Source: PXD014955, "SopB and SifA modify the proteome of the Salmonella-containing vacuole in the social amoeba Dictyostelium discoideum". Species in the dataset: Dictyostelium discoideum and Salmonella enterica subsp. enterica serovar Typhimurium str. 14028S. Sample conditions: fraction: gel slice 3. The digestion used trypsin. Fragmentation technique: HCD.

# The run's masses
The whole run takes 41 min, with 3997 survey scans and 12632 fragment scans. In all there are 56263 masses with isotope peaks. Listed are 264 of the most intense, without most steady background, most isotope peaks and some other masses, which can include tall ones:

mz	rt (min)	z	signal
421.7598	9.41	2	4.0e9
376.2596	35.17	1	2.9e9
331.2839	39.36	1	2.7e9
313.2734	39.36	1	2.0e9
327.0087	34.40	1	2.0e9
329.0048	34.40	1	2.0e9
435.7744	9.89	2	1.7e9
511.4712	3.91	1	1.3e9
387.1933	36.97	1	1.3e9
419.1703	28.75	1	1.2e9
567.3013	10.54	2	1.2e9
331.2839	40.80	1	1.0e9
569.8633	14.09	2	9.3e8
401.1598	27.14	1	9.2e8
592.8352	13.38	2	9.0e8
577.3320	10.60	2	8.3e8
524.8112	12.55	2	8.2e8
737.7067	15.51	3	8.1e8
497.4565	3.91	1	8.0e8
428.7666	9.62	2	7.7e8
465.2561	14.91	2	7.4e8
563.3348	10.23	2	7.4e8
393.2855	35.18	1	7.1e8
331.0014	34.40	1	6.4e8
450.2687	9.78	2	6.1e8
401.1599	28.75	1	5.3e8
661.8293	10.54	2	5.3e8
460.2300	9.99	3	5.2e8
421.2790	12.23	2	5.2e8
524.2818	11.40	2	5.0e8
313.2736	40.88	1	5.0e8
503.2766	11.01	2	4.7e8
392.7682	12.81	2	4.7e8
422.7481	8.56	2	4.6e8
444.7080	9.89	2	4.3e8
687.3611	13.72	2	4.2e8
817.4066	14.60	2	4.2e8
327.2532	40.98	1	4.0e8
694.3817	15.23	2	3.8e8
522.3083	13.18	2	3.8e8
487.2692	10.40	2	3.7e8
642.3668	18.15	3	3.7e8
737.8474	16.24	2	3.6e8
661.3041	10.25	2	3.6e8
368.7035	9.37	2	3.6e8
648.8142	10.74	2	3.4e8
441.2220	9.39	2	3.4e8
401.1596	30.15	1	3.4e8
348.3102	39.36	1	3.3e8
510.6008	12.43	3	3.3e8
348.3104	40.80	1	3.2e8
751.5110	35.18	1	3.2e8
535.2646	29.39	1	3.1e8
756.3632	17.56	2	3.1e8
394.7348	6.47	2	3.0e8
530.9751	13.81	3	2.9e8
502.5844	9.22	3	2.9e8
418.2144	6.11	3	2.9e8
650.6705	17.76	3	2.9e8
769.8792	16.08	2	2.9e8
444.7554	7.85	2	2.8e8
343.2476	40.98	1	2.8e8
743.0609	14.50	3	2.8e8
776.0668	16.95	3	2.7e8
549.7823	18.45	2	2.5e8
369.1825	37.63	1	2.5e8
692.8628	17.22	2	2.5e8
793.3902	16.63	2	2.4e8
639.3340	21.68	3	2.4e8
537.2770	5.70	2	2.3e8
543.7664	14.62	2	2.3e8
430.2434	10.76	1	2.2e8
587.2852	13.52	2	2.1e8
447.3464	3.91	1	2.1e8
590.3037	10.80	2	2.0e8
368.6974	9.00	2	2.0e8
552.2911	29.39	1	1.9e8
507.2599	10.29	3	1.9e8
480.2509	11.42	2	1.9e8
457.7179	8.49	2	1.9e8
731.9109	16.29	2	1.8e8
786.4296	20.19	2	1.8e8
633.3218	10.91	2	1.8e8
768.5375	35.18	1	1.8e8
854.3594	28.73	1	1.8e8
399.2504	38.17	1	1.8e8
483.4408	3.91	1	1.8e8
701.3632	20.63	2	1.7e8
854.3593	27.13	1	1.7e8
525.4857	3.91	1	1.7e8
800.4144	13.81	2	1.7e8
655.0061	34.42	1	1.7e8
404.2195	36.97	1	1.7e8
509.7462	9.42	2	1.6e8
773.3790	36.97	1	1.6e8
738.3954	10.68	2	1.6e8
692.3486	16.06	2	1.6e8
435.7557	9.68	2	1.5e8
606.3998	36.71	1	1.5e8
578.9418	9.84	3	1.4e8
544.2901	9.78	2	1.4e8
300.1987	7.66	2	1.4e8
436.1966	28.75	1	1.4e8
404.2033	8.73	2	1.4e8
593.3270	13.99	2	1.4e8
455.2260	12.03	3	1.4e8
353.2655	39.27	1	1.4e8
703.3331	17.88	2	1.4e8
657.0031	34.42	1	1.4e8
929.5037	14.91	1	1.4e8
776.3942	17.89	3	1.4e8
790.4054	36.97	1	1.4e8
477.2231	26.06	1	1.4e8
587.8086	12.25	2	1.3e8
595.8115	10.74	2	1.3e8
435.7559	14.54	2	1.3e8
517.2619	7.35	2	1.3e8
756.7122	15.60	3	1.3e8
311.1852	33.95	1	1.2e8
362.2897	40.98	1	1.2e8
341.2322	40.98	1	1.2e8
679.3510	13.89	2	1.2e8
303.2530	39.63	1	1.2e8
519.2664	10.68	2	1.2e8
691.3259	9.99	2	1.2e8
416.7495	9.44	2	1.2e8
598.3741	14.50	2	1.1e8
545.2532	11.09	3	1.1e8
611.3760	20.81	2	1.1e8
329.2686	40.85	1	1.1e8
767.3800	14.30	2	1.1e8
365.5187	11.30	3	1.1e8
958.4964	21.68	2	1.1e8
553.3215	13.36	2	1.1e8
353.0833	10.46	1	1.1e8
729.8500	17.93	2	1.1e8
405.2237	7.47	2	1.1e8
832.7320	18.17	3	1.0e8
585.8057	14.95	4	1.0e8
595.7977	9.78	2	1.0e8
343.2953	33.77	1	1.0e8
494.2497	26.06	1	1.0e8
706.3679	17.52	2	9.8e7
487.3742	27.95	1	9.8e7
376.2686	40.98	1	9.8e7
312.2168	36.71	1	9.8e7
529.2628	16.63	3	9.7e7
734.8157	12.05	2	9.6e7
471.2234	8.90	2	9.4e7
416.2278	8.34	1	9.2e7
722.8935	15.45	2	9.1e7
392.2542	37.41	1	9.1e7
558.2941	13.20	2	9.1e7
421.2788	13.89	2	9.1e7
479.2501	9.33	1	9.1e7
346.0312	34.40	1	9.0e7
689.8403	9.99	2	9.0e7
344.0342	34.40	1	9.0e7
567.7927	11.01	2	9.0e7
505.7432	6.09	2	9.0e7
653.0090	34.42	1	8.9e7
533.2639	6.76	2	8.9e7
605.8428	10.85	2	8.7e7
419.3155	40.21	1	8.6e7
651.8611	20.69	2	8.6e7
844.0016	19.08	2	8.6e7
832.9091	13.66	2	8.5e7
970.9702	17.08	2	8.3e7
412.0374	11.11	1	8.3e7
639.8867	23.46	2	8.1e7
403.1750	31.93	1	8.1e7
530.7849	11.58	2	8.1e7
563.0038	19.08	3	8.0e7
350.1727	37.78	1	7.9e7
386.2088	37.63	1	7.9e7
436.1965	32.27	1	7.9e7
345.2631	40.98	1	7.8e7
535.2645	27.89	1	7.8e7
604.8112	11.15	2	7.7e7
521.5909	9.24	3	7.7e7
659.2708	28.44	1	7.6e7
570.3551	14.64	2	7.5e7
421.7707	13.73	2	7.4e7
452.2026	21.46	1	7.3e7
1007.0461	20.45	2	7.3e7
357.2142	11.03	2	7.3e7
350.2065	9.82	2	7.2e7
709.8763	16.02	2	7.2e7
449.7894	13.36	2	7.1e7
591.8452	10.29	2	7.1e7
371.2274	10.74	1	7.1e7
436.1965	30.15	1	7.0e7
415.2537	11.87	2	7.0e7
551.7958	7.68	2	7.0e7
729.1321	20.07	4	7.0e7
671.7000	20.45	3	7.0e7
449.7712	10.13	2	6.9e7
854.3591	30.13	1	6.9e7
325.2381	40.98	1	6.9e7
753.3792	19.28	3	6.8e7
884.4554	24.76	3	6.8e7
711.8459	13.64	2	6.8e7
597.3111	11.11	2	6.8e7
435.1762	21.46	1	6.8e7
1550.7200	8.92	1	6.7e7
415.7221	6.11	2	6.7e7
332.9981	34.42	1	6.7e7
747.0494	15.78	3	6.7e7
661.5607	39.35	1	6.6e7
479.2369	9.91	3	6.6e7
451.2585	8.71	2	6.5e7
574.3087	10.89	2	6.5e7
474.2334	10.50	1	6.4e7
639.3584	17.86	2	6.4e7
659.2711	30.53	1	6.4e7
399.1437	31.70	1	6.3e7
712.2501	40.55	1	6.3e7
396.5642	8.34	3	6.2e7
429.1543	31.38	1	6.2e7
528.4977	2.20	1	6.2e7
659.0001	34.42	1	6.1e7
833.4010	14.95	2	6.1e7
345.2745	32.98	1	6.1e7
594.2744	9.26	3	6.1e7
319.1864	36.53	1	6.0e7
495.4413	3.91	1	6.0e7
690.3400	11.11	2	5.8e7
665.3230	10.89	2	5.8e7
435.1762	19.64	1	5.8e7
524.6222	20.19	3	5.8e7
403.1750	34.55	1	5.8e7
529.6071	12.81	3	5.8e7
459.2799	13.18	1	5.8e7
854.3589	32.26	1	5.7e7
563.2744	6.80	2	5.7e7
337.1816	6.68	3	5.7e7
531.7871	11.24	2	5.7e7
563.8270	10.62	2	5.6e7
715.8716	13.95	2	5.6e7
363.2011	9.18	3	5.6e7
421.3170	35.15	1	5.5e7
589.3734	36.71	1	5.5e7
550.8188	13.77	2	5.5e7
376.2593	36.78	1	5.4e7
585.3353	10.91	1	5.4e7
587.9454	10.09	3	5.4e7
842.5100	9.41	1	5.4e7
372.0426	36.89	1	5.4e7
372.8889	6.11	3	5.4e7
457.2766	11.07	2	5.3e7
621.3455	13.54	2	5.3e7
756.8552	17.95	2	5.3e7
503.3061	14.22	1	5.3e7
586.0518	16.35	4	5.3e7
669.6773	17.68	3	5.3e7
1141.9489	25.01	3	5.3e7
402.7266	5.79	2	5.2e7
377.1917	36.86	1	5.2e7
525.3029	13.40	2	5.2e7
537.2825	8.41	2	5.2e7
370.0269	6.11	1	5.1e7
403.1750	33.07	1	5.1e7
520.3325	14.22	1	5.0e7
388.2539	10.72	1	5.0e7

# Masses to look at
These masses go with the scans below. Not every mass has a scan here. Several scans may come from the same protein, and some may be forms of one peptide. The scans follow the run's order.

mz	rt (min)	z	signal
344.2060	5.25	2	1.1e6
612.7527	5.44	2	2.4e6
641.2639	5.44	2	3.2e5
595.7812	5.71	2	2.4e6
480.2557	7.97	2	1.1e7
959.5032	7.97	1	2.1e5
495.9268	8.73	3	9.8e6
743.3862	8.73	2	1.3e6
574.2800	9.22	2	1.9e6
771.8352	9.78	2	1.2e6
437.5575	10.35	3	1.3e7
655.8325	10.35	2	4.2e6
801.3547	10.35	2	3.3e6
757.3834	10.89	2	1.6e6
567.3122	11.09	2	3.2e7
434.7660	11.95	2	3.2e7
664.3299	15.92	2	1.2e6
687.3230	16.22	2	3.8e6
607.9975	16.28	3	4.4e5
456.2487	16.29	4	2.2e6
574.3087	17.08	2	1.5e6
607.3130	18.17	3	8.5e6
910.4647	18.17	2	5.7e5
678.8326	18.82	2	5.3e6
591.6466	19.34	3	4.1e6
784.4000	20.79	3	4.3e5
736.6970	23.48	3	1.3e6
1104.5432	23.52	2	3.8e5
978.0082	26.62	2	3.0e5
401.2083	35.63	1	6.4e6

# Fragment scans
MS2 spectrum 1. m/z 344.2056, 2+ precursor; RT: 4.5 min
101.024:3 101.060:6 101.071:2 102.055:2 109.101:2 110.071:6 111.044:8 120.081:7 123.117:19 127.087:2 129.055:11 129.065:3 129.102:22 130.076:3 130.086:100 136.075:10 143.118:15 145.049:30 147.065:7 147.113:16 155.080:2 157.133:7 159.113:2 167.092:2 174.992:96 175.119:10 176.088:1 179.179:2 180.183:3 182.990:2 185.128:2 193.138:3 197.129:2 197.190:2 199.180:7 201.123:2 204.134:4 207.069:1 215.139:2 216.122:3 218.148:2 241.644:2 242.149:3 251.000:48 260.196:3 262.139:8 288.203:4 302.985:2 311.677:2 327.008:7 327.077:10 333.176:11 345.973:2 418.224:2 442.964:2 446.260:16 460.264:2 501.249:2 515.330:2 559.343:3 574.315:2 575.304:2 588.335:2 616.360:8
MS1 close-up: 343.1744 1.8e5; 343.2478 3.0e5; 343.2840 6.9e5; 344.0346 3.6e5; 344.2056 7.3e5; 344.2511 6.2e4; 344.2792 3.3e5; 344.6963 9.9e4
ID: AGIIADK
Chance of being right: 0.90
Source protein: Elongation factor 2 (efbA, P15112)
Annotation: 147.11 y1 | 262.14 y2 | 333.18 y3 | 446.26 y4 | 559.34 y5 | 616.36 y6 | 129.07 b2 | 242.15 b3 | 129.10 y1-H2O | 130.09 y1-NH3 | 101.07 a2

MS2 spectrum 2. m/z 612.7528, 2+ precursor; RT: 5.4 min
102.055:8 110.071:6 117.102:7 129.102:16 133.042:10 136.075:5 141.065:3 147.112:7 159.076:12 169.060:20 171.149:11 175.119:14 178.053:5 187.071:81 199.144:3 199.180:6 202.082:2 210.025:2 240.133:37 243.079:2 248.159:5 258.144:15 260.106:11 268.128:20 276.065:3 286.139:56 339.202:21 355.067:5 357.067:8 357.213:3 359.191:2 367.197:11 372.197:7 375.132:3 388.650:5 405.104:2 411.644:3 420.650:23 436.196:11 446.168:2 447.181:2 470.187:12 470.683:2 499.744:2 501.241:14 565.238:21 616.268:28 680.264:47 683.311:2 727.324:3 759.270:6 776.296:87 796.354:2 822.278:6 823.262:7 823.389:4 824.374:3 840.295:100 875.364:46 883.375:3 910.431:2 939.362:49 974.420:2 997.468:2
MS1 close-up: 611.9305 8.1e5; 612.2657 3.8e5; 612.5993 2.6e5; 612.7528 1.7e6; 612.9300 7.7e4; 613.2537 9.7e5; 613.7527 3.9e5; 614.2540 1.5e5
ID: EGVVC[Carbamidomethyl]DENM[Oxidation]R
Chance of being right: 0.99
Source protein: Elongation factor 2 (efbA, P15112)
Annotation: 175.12 y1 | 436.20 y3 | 565.24 y4 | 680.26 y5 | 840.30 y6 | 420.65 y6++ | 939.36 y7 | 470.19 y7++ | 187.07 b2 | 286.14 b3 | 372.20 y3-CH4SO | 501.24 y4-CH4SO | 616.27 y5-CH4SO | 776.30 y6-CH4SO | 822.28 y6-H2O | 823.26 y6-NH3 | 388.65 y6-CH4SO++ | 411.64 y6-H2O++ | 875.36 y7-CH4SO | 169.06 b2-H2O | 268.13 b3-H2O | 367.20 b4-H2O | 102.06 a1 | 159.08 a2 | 258.14 a3 | 171.15 int VV-CO | 199.14 int VV | 260.11 int VC[Carbamidomethyl] | 276.07 int C[Carbamidomethyl]D | 375.13 int VC[Carbamidomethyl]D | 405.10 int C[Carbamidomethyl]DE | 133.04 immonium C(cam)

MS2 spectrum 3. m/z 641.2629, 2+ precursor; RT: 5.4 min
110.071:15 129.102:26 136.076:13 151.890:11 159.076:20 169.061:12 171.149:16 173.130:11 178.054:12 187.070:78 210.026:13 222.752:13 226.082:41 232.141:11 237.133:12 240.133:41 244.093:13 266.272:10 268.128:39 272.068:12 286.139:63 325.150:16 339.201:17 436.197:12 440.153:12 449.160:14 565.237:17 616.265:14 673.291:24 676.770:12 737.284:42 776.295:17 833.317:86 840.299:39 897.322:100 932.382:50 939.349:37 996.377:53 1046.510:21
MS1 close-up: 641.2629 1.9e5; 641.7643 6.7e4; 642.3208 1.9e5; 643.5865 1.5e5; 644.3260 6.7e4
Relative to scan 2, this peptide measures about 57.02 Da heavier. Shared peaks include that scan's b2, b3, y3 and y4. Shifted by that mass, divided by the ion's charge: that scan's y5 to 737.28, y6 to 897.32, y6++ to 449.16, y7 to 996.38.
ID: EGVVC[Carbamidomethyl]D[Carbamidomethyl]ENM[Oxidation]R
Chance of being right: 0.75
Source protein: Elongation factor 2 (efbA, P15112), if the peptide is right
Annotation: 436.20 y3 | 565.24 y4 | 737.28 y5 | 897.32 y6 | 449.16 y6++ | 996.38 y7 | 187.07 b2 | 286.14 b3 | 673.29 y5-CH4SO | 833.32 y6-CH4SO | 440.15 y6-H2O++ | 932.38 y7-CH4SO | 169.06 b2-H2O | 268.13 b3-H2O | 159.08 a2 | 226.08 int EN-H2O | 244.09 int EN

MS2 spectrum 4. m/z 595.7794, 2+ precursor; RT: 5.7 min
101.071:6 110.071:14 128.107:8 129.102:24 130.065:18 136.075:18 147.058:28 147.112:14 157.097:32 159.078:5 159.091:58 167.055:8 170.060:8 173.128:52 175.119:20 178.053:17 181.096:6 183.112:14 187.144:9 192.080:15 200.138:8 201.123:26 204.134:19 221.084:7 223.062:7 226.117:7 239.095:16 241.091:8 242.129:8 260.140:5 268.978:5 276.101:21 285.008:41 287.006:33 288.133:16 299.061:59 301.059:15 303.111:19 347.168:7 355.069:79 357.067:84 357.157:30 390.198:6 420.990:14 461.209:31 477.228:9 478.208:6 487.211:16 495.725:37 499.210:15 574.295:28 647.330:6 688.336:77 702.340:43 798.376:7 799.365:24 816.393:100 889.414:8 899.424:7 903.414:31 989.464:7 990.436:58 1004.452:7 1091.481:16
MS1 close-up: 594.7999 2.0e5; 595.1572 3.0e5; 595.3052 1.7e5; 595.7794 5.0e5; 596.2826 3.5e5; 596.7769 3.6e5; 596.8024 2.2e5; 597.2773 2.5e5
ID: WTSNPQSADGK
Chance of being right: 0.90
Source protein: Elongation factor 2 (efbA, P15112)
Annotation: 147.11 y1 | 204.13 y2 | 390.20 y4 | 477.23 y5 | 702.34 y7 | 903.41 y9 | 288.13 b2 | 129.10 y1-H2O | 798.38 y8-H2O | 357.16 b3-H2O | 260.14 a2 | 347.17 a3 | 499.21 int PQSAD | 101.07 immonium Q | 159.09 immonium W

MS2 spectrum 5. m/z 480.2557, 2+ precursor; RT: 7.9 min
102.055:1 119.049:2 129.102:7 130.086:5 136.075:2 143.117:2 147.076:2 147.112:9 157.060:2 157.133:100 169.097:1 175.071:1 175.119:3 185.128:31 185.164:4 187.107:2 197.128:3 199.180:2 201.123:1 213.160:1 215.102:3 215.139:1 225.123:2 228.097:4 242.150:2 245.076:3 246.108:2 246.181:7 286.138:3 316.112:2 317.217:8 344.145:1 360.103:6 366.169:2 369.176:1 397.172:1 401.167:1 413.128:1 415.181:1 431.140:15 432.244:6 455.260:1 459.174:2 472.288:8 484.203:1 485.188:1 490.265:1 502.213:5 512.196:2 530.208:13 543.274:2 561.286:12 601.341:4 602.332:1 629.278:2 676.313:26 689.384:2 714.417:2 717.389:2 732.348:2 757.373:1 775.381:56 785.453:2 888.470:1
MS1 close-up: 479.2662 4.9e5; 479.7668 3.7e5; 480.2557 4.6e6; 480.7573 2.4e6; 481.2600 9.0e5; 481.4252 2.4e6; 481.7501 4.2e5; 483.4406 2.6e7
ID: AIVDEDAVK
Chance of being right: 0.99
Source protein: Elongation factor 2 (efbA, P15112)
Annotation: 147.11 y1 | 246.18 y2 | 317.22 y3 | 432.24 y4 | 561.29 y5 | 676.31 y6 | 775.38 y7 | 888.47 y8 | 185.13 b2 | 129.10 y1-H2O | 130.09 y1-NH3 | 543.27 y5-H2O | 757.37 y7-H2O | 157.13 a2 | 185.16 int IV-CO | 187.11 int VD-CO | 213.16 int IV | 215.10 int VD | 245.08 int DE | 286.14 int DAV | 316.11 int EDA | 344.15 int VDE | 360.10 int DED | 415.18 int EDAV | 431.14 int DEDA | 459.17 int VDED | 102.06 immonium E

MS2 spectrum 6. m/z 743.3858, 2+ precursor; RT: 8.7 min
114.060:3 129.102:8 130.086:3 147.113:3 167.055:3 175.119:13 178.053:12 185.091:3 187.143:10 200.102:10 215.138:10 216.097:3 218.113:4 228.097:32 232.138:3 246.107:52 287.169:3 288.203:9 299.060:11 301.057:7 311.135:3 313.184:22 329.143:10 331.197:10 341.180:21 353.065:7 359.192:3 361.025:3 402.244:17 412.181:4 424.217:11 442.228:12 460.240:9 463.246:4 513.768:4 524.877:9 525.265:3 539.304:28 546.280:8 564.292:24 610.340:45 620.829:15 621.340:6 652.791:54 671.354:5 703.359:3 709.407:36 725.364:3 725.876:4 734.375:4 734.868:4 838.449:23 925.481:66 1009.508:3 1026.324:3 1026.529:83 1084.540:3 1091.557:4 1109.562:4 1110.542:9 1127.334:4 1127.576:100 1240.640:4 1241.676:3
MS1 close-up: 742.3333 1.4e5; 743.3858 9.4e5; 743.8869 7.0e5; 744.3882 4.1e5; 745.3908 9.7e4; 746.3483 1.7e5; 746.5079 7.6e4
ID: SGTITTSEVAHNIR
Chance of being right: 0.99
Source protein: Elongation factor 2 (efbA, P15112)
Annotation: 175.12 y1 | 288.20 y2 | 402.24 y3 | 539.30 y4 | 610.34 y5 | 709.41 y6 | 838.45 y7 | 925.48 y8 | 463.25 y8++ | 1026.53 y9 | 513.77 y9++ | 1127.58 y10 | 564.29 y10++ | 620.83 y11++ | 671.35 y12++ | 246.11 b3 | 359.19 b4 | 460.24 b5 | 1009.51 y9-NH3 | 1109.56 y10-H2O | 1110.54 y10-NH3 | 228.10 b3-H2O | 341.18 b4-H2O | 442.23 b5-H2O | 218.11 a3 | 331.20 a4 | 734.38 p-H2O++ | 734.87 p-NH3++ | 187.14 int TI-CO | 215.14 int TI

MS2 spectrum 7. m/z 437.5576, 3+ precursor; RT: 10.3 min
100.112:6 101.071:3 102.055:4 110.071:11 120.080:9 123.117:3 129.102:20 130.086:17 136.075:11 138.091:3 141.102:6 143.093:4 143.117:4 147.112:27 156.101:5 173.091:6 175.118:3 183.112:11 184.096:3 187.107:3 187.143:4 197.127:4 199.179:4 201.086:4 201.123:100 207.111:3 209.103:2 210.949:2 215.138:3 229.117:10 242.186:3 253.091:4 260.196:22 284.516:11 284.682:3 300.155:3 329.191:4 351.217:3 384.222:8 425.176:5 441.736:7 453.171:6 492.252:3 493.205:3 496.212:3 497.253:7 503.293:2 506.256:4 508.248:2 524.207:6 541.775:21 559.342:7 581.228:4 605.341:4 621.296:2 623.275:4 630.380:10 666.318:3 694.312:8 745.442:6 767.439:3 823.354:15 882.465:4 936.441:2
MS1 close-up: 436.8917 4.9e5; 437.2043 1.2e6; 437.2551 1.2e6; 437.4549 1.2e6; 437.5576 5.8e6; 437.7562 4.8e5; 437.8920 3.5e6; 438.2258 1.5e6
ID: DLAEDHAGIEIK
Chance of being right: 0.99
Source protein: Elongation factor 2 (efbA, P15112)
Annotation: 147.11 y1 | 260.20 y2 | 559.34 y5 | 630.38 y6 | 767.44 y7 | 384.22 y7++ | 882.47 y8 | 441.74 y8++ | 506.26 y9++ | 541.78 y10++ | 229.12 b2 | 300.16 b3 | 129.10 y1-H2O | 130.09 y1-NH3 | 242.19 y2-H2O | 497.25 y9-H2O++ | 201.12 a2 | 173.09 int AE-CO | 201.09 int AE | 209.10 int HA | 253.09 int DH | 453.17 int AEDH | 102.06 immonium E | 110.07 immonium H

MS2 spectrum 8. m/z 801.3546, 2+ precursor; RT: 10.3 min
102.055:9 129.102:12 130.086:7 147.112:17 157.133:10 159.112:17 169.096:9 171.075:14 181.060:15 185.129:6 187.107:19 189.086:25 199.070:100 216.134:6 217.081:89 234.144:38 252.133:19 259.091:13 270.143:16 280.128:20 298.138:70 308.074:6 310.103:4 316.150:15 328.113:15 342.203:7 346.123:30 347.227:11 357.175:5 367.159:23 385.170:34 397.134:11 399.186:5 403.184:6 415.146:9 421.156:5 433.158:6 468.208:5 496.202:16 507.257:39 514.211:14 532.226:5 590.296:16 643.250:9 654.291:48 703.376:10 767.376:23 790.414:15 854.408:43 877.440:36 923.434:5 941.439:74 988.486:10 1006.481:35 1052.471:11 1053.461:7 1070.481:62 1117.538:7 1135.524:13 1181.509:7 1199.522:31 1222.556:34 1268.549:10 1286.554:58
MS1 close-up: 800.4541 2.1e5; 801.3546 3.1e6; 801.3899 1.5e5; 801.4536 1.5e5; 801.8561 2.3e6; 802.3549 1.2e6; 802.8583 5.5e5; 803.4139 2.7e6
ID: ESVSEESSIM[Oxidation]C[Carbamidomethyl]LSK
Chance of being right: 0.99
Source protein: Elongation factor 2 (efbA, P15112)
Annotation: 147.11 y1 | 234.14 y2 | 347.23 y3 | 507.26 y4 | 654.29 y5 | 767.38 y6 | 854.41 y7 | 941.44 y8 | 1070.48 y9 | 1199.52 y10 | 1286.55 y11 | 217.08 b2 | 316.15 b3 | 403.18 b4 | 532.23 b5 | 129.10 y1-H2O | 130.09 y1-NH3 | 216.13 y2-H2O | 590.30 y5-CH4SO | 703.38 y6-CH4SO | 790.41 y7-CH4SO | 877.44 y8-CH4SO | 923.43 y8-H2O | 1006.48 y9-CH4SO | 1052.47 y9-H2O | 1053.46 y9-NH3 | 1135.52 y10-CH4SO | 1181.51 y10-H2O | 1222.56 y11-CH4SO | 1268.55 y11-H2O | 199.07 b2-H2O | 298.14 b3-H2O | 385.17 b4-H2O | 514.21 b5-H2O | 643.25 b6-H2O | 102.06 a1 | 189.09 a2 | 159.11 int SV-CO | 169.10 int SV-H2O | 187.11 int SV | 259.09 int EE | 308.07 int M[Oxidation]C[Carbamidomethyl] | 328.11 int SEE-H2O | 346.12 int SEE | 421.16 int IM[Oxidation]C[Carbamidomethyl] | 433.16 int SEES

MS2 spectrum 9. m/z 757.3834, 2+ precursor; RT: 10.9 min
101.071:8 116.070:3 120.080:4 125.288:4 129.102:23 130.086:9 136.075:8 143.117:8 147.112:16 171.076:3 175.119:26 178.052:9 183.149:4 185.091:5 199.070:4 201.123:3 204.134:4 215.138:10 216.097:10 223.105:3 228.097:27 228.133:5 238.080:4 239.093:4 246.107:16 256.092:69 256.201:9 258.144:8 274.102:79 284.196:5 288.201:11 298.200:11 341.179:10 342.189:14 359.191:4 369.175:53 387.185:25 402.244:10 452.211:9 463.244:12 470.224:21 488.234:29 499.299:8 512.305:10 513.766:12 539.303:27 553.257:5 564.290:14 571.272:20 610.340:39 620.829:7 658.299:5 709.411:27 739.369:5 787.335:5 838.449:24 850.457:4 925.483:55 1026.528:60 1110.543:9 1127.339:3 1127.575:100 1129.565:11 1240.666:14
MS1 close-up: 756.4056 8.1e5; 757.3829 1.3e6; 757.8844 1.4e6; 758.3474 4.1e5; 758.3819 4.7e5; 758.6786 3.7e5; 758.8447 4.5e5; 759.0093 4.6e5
Compared with scan 6, this peptide measures about 28.00 Da heavier. The peaks in common include scan 6's y7, y8, y8++, y9, y9++, y10, y10++ and y11++. Moved by the same mass: scan 6's b3 to 274.10, b4 to 387.19, b5 to 488.23.
ID: [Formyl]-SGTITTSEVAHNIR
Chance of being right: 0.85
Source protein: Elongation factor 2 (efbA, P15112)
Annotation: 175.12 y1 | 288.20 y2 | 402.24 y3 | 539.30 y4 | 610.34 y5 | 709.41 y6 | 838.45 y7 | 925.48 y8 | 463.24 y8++ | 1026.53 y9 | 513.77 y9++ | 1127.58 y10 | 564.29 y10++ | 1240.67 y11 | 620.83 y11++ | 274.10 b3 | 387.19 b4 | 488.23 b5 | 1110.54 y10-NH3 | 256.09 b3-H2O | 369.18 b4-H2O | 470.22 b5-H2O | 571.27 b6-H2O | 658.30 b7-H2O | 246.11 a3 | 359.19 a4 | 215.14 int TI | 228.13 int NI

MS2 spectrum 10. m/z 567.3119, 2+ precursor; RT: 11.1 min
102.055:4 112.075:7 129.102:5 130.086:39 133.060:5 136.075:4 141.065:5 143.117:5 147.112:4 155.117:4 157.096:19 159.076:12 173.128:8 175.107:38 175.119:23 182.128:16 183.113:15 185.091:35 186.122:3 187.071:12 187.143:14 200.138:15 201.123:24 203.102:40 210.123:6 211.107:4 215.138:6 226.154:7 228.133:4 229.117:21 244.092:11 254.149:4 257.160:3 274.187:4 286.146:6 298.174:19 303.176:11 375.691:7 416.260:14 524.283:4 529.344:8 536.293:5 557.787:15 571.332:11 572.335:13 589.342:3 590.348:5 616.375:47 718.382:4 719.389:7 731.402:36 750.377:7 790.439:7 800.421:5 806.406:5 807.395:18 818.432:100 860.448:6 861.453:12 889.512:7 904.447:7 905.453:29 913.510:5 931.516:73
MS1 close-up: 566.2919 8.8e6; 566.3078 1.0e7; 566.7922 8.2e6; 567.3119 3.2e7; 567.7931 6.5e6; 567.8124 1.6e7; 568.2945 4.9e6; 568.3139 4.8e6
ID: TTLSDSLIQR
Chance of being right: 0.99
Source protein: Elongation factor 2 (efbA, P15112)
Annotation: 175.12 y1 | 303.18 y2 | 416.26 y3 | 529.34 y4 | 616.38 y5 | 731.40 y6 | 818.43 y7 | 931.52 y8 | 203.10 b2 | 800.42 y7-H2O | 913.51 y8-H2O | 185.09 b2-H2O | 298.17 b3-H2O | 175.11 a2 | 173.13 int LS-CO | 183.11 int LS-H2O | 187.14 int TL-CO | 201.12 int LS | 215.14 int TL

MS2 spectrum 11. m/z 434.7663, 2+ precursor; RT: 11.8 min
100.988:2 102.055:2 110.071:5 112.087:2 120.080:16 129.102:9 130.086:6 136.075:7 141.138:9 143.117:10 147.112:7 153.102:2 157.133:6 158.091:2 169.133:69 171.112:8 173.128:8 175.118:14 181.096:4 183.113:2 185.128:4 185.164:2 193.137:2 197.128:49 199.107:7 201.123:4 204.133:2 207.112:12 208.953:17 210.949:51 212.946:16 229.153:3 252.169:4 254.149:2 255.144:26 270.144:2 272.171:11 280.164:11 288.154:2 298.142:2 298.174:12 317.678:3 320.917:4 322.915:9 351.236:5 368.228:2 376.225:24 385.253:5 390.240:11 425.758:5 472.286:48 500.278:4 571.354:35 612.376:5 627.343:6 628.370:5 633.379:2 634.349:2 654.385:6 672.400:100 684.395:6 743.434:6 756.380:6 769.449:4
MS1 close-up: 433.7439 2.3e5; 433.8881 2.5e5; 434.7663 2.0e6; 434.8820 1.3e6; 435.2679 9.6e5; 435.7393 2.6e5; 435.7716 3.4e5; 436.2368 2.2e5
ID: no peptide assigned

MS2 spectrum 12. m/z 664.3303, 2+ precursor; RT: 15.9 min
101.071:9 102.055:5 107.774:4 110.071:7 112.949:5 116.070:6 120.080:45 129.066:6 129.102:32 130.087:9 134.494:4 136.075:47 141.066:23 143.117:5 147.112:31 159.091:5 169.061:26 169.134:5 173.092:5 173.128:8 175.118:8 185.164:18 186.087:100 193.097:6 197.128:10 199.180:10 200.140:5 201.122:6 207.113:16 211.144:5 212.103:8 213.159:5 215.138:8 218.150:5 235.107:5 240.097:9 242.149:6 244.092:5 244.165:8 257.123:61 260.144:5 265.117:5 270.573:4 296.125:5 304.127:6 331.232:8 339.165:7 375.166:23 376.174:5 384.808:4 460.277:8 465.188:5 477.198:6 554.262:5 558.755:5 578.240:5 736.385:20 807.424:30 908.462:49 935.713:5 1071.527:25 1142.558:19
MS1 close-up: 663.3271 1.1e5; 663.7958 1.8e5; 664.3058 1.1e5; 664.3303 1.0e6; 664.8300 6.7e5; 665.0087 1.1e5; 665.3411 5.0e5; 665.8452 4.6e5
ID: ANAYTAFEELAK
Chance of being right: 0.99
Source protein: RRM domain-containing protein (DDB_G0293924, Q54B40)
Annotation: 147.11 y1 | 218.15 y2 | 331.23 y3 | 460.28 y4 | 736.39 y6 | 807.42 y7 | 908.46 y8 | 1071.53 y9 | 1142.56 y10 | 186.09 b2 | 257.12 b3 | 129.10 y1-H2O | 130.09 y1-NH3 | 200.14 y2-H2O | 201.12 y2-NH3 | 169.06 b2-NH3 | 240.10 b3-NH3 | 173.09 int TA | 207.11 int AY-CO | 235.11 int AY | 265.12 int YT | 477.20 int AFEE | 102.06 immonium E | 120.08 immonium F | 136.08 immonium Y

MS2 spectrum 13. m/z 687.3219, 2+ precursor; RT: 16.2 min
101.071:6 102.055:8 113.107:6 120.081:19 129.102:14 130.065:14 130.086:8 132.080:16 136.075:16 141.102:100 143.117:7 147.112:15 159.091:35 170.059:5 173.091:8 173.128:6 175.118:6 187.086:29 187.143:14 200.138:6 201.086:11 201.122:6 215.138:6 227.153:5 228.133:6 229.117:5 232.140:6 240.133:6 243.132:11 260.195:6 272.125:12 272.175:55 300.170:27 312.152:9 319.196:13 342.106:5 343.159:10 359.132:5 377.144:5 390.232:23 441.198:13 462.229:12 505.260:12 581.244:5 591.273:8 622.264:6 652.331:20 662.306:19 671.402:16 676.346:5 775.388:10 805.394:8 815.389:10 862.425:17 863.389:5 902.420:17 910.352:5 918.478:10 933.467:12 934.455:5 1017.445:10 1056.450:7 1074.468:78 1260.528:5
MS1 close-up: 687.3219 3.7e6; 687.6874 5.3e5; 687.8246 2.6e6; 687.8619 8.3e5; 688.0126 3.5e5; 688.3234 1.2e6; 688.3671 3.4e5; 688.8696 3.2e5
ID: LWGDSYFDATAK
Chance of being right: 0.99
Source protein: Elongation factor 2 (efbA, P15112)
Annotation: 147.11 y1 | 319.20 y3 | 390.23 y4 | 505.26 y5 | 652.33 y6 | 815.39 y7 | 902.42 y8 | 1017.45 y9 | 1074.47 y10 | 300.17 b2 | 129.10 y1-H2O | 130.09 y1-NH3 | 200.14 y2-H2O | 201.12 y2-NH3 | 1056.45 y10-H2O | 622.26 y11-NH3++ | 272.18 a2 | 173.09 int AT | 359.13 int WGD | 120.08 immonium F | 136.08 immonium Y | 159.09 immonium W

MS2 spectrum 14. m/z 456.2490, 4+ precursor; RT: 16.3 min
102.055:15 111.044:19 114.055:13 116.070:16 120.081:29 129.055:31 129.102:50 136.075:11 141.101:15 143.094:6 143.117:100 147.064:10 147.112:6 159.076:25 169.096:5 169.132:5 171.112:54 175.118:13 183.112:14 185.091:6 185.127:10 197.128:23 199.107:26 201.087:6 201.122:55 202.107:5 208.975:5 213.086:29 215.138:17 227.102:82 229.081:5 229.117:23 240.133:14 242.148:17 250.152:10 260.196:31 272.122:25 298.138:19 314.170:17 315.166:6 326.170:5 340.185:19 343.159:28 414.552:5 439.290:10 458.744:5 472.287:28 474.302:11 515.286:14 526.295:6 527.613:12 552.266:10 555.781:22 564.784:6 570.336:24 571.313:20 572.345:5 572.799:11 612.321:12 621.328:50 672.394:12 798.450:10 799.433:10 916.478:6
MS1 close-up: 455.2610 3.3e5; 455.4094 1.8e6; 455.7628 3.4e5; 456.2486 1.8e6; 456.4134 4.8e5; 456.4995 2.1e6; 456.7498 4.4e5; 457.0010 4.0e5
ID: GLAPEIPDLDKFHEKL
Chance of being right: 0.99
Source protein: Elongation factor 2 (efbA, P15112)
Annotation: 260.20 y2 | 526.30 y4 | 916.48 y7 | 458.74 y7++ | 515.29 y8++ | 572.80 y9++ | 621.33 y10++ | 414.55 y10+++ | 527.61 y13+++ | 171.11 b2 | 242.15 b3 | 612.32 y10-H2O++ | 143.12 a2 | 298.14 int APE | 326.17 int IPD | 340.19 int PEI | 552.27 int PEIPD | 102.06 immonium E | 120.08 immonium F

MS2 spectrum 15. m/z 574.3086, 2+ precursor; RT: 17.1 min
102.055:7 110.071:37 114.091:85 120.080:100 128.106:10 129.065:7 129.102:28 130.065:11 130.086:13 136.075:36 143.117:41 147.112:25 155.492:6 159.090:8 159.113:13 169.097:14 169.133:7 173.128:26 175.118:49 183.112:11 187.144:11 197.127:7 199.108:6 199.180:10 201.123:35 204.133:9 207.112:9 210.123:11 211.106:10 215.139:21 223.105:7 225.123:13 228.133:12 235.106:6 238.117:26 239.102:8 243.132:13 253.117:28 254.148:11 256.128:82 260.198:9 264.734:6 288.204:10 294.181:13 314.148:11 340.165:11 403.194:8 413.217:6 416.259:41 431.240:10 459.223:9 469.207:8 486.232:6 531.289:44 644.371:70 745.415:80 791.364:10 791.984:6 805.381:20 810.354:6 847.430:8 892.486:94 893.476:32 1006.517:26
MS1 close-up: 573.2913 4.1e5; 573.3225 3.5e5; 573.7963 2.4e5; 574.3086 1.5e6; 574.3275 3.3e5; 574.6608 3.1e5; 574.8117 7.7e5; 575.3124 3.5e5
ID: [Acetyl]-VNFTIDQIR
Chance of being right: 0.99
Source protein: Elongation factor 2 (efbA, P15112)
Annotation: 175.12 y1 | 288.20 y2 | 416.26 y3 | 531.29 y4 | 644.37 y5 | 745.42 y6 | 892.49 y7 | 1006.52 y8 | 256.13 b2 | 403.19 b3 | 238.12 b2-H2O | 239.10 b2-NH3 | 486.23 b4-H2O | 114.09 a1 | 228.13 a2 | 187.14 int TI-CO | 197.13 int TI-H2O | 215.14 int TI | 120.08 immonium F

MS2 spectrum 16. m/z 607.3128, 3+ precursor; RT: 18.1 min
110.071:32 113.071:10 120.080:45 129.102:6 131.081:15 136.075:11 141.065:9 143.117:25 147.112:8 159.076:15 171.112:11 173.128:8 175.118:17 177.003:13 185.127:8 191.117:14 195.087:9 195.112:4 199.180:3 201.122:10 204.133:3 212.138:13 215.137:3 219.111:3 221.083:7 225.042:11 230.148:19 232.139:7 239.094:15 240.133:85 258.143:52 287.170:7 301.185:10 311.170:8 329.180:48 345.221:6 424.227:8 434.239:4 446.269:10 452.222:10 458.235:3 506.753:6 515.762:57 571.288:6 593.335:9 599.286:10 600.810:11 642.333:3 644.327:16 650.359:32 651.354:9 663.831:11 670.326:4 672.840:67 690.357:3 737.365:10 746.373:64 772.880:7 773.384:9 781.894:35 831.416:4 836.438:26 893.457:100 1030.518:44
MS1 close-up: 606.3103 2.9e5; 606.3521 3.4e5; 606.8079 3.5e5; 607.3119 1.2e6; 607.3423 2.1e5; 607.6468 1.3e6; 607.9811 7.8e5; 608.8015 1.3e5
ID: GTVAFGSGLHGWGFTLGR
Chance of being right: 0.99
Source protein: Elongation factor 2 (efbA, P15112)
Annotation: 175.12 y1 | 232.14 y2 | 345.22 y3 | 446.27 y4 | 593.34 y5 | 650.36 y6 | 836.44 y7 | 893.46 y8 | 1030.52 y9 | 515.76 y9++ | 600.81 y11++ | 644.33 y12++ | 672.84 y13++ | 746.37 y14++ | 781.89 y15++ | 159.08 b2 | 258.14 b3 | 329.18 b4 | 506.75 y9-H2O++ | 663.83 y13-H2O++ | 737.37 y14-H2O++ | 772.88 y15-H2O++ | 773.38 y15-NH3++ | 141.07 b2-H2O | 240.13 b3-H2O | 311.17 b4-H2O | 458.24 b5-H2O | 131.08 a2 | 230.15 a3 | 301.19 a4 | 143.12 int VA-CO | 171.11 int VA | 173.13 int TV-CO | 191.12 int AF-CO | 195.09 int HG | 201.12 int TV | 215.14 int TL | 219.11 int AF | 110.07 immonium H | 120.08 immonium F

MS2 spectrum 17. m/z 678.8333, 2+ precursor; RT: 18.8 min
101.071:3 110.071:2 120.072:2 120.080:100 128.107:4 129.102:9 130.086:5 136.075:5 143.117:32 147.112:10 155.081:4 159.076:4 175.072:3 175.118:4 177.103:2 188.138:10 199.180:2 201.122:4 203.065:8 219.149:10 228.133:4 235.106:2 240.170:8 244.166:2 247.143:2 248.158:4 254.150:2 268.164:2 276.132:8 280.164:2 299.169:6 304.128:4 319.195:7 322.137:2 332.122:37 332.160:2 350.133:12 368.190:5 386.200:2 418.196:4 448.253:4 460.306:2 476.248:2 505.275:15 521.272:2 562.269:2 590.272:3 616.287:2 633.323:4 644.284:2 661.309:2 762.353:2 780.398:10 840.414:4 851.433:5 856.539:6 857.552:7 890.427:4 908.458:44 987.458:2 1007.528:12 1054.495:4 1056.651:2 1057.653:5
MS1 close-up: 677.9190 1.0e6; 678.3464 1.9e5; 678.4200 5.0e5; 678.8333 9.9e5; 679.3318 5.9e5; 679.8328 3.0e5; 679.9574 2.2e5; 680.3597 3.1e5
ID: DSFVGAFQWATK
Chance of being right: 0.99
Source protein: Elongation factor 2 (efbA, P15112)
Annotation: 147.11 y1 | 248.16 y2 | 319.20 y3 | 505.28 y4 | 780.40 y6 | 851.43 y7 | 908.46 y8 | 1007.53 y9 | 203.07 b2 | 350.13 b3 | 129.10 y1-H2O | 130.09 y1-NH3 | 332.12 b3-H2O | 175.07 a2 | 322.14 a3 | 219.15 int FV-CO | 228.13 int VGA | 235.11 int SF | 247.14 int FV | 276.13 int FQ | 101.07 immonium Q | 120.08 immonium F

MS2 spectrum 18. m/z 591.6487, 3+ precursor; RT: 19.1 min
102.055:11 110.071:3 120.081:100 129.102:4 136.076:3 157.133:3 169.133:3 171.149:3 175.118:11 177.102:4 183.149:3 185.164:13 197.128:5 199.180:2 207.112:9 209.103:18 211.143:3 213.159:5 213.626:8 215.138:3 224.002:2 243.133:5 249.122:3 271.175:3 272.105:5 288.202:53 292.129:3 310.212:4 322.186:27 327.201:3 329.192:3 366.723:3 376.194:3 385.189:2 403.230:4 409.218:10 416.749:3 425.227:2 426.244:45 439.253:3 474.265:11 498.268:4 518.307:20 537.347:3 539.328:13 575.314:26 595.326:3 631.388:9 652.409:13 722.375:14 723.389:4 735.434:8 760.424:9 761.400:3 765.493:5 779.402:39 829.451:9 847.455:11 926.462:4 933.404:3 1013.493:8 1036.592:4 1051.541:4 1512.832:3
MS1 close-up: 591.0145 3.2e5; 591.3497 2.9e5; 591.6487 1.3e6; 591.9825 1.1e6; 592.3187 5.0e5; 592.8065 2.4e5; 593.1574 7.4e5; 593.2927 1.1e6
ID: AHLPVLESFGFTADLR
Chance of being right: 0.99
Source protein: Elongation factor 2 (efbA, P15112)
Annotation: 175.12 y1 | 288.20 y2 | 403.23 y3 | 474.27 y4 | 575.31 y5 | 722.38 y6 | 779.40 y7 | 926.46 y8 | 1013.49 y9 | 209.10 b2 | 322.19 b3 | 518.31 b5 | 631.39 b6 | 760.42 b7 | 847.46 b8 | 1051.54 b10 | 271.18 y2-NH3 | 761.40 y7-H2O | 829.45 b8-H2O | 169.13 int PV-CO | 183.15 int LP-CO | 185.16 int VL-CO | 197.13 int PV | 211.14 int LP | 213.16 int VL | 215.14 int LE-CO | 243.13 int LE | 249.12 int FT | 292.13 int SFG | 310.21 int LPV | 439.25 int PVLE | 102.06 immonium E | 110.07 immonium H | 120.08 immonium F

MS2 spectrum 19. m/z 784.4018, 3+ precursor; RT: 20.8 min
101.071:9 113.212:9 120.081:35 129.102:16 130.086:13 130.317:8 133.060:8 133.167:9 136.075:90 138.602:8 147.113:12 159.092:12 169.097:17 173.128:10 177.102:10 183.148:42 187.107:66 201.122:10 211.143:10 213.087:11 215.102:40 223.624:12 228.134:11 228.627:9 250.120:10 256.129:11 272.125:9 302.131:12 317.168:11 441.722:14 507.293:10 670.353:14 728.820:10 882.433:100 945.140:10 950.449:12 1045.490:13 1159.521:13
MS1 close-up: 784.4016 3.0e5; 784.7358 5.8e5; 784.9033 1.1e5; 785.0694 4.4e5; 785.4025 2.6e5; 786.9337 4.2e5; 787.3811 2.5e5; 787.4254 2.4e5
ID: DVSPAVTAIGPIANYPDYNFVK
Chance of being right: 0.90
Source protein: Mitochondrial-processing peptidase subunit beta (mppB, Q4W6B5)
Annotation: 147.11 y1 | 507.29 y4 | 882.43 y7 | 441.72 y7++ | 1045.49 y8 | 1159.52 y9 | 215.10 b2 | 302.13 b3 | 670.35 b7 | 129.10 y1-H2O | 130.09 y1-NH3 | 187.11 a2 | 169.10 int PA | 173.13 int VT-CO | 183.15 int PI-CO | 201.12 int VT | 211.14 int PI | 213.09 int PD | 256.13 int SPA | 120.08 immonium F | 136.08 immonium Y

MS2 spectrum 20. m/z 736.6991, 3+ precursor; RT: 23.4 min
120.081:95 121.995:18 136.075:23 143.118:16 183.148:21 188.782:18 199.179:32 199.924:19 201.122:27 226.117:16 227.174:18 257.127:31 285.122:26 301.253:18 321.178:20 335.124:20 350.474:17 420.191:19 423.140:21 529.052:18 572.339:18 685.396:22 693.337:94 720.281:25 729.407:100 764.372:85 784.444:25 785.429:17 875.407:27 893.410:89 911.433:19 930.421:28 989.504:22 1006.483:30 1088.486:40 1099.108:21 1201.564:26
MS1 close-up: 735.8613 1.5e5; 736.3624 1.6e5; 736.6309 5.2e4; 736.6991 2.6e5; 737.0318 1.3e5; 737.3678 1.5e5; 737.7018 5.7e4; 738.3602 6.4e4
ID: ASPISM[Oxidation]ELQDLIEAGSDISSK picked at isotope +1
Chance of being right: 0.90
Source protein: Elongation factor 2 (efbA, P15112)
Annotation: 321.18 y3 | 693.34 y7 | 764.37 y8 | 893.41 y9 | 1006.48 y10 | 1088.49 b10 | 1201.56 b11 | 875.41 y9-H2O

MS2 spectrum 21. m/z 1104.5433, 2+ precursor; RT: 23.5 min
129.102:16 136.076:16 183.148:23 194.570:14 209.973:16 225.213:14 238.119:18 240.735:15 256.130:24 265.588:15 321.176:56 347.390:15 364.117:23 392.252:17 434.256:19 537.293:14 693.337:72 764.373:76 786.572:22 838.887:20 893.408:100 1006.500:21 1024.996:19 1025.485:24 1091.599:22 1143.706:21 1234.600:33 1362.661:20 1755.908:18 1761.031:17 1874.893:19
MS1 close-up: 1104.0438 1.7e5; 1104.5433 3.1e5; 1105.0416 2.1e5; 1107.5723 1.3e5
ID: ASPISM[Oxidation]ELQDLIEAGSDISSK picked at isotope +1
Chance of being right: 0.99
Source protein: Elongation factor 2 (efbA, P15112)
Annotation: 321.18 y3 | 434.26 y4 | 693.34 y7 | 764.37 y8 | 893.41 y9 | 1006.50 y10 | 1234.60 y12 | 1362.66 y13 | 1025.00 y19++ | 256.13 b3 | 129.10 y1-H2O | 238.12 b3-H2O | 364.12 int SM[Oxidation]E

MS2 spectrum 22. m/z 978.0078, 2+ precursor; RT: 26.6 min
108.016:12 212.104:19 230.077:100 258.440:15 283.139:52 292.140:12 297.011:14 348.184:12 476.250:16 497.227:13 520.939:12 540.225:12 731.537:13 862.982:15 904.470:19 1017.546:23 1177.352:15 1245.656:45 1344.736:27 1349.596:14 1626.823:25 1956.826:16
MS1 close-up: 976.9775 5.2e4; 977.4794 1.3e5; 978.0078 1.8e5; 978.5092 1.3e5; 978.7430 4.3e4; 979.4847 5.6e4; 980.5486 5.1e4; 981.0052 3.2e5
ID: DNVPNAVDILSDILQNSK
Chance of being right: 0.90
Source protein: Mitochondrial-processing peptidase subunit beta (mppB, Q4W6B5)
Annotation: 348.18 y3 | 476.25 y4 | 904.47 y8 | 1017.55 y9 | 1245.66 y11 | 1344.74 y12 | 230.08 b2 | 212.10 int PN | 283.14 int PNA

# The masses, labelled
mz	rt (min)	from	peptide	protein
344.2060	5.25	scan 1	AGIIADK	efbA
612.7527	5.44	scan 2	EGVVC[Carbamidomethyl]DENM[Oxidation]R	efbA
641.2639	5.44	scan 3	EGVVC[Carbamidomethyl]D[Carbamidomethyl]ENM[Oxidation]R (uncertain)	efbA, if the peptide is right
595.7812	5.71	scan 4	WTSNPQSADGK	efbA
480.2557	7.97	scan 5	AIVDEDAVK	efbA
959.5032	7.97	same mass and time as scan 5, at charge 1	AIVDEDAVK	efbA
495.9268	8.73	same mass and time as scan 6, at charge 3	SGTITTSEVAHNIR	efbA
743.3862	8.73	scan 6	SGTITTSEVAHNIR	efbA
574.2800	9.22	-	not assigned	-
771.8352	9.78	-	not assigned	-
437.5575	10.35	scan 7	DLAEDHAGIEIK	efbA
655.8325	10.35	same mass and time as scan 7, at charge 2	DLAEDHAGIEIK	efbA
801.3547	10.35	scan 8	ESVSEESSIM[Oxidation]C[Carbamidomethyl]LSK	efbA
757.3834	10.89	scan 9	[Formyl]-SGTITTSEVAHNIR	efbA
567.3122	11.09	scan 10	TTLSDSLIQR	efbA
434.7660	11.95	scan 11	not assigned	-
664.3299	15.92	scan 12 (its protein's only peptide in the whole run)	ANAYTAFEELAK	RRM domain-containing protein (Q54B40) (rests on one peptide)
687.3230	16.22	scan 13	LWGDSYFDATAK	efbA
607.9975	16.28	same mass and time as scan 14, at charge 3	GLAPEIPDLDKFHEKL	efbA
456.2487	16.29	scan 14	GLAPEIPDLDKFHEKL	efbA
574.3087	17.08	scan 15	[Acetyl]-VNFTIDQIR	efbA
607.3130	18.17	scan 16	GTVAFGSGLHGWGFTLGR	efbA
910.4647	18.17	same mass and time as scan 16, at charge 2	GTVAFGSGLHGWGFTLGR	efbA
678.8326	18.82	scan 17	DSFVGAFQWATK	efbA
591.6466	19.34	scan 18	AHLPVLESFGFTADLR	efbA
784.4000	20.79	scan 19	DVSPAVTAIGPIANYPDYNFVK	mppB
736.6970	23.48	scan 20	ASPISM[Oxidation]ELQDLIEAGSDISSK picked at isotope +1	efbA
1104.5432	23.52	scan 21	ASPISM[Oxidation]ELQDLIEAGSDISSK picked at isotope +1	efbA
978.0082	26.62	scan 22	DNVPNAVDILSDILQNSK	mppB
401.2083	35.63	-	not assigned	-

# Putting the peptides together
- Scans 1, 2, 4, 5, 6, 7, 8, 9, 10, 13, 14, 15, 16, 17, 18, 20 and 21: 15 peptides of Elongation factor 2 (efbA, P15112). These scans cover residues 2-10, 33-49, 205-222, 242-253, 255-265, 285-293, 464-477, 542-553, 563-576, 588-608, 660-681, 769-784 and 824-839 of its 839 residues. Scan 3 may belong here too.
- Scans 19 and 22: 2 peptides of Mitochondrial-processing peptidase subunit beta (mppB, Q4W6B5). These scans cover residues 126-143 and 440-461 of its 469 residues.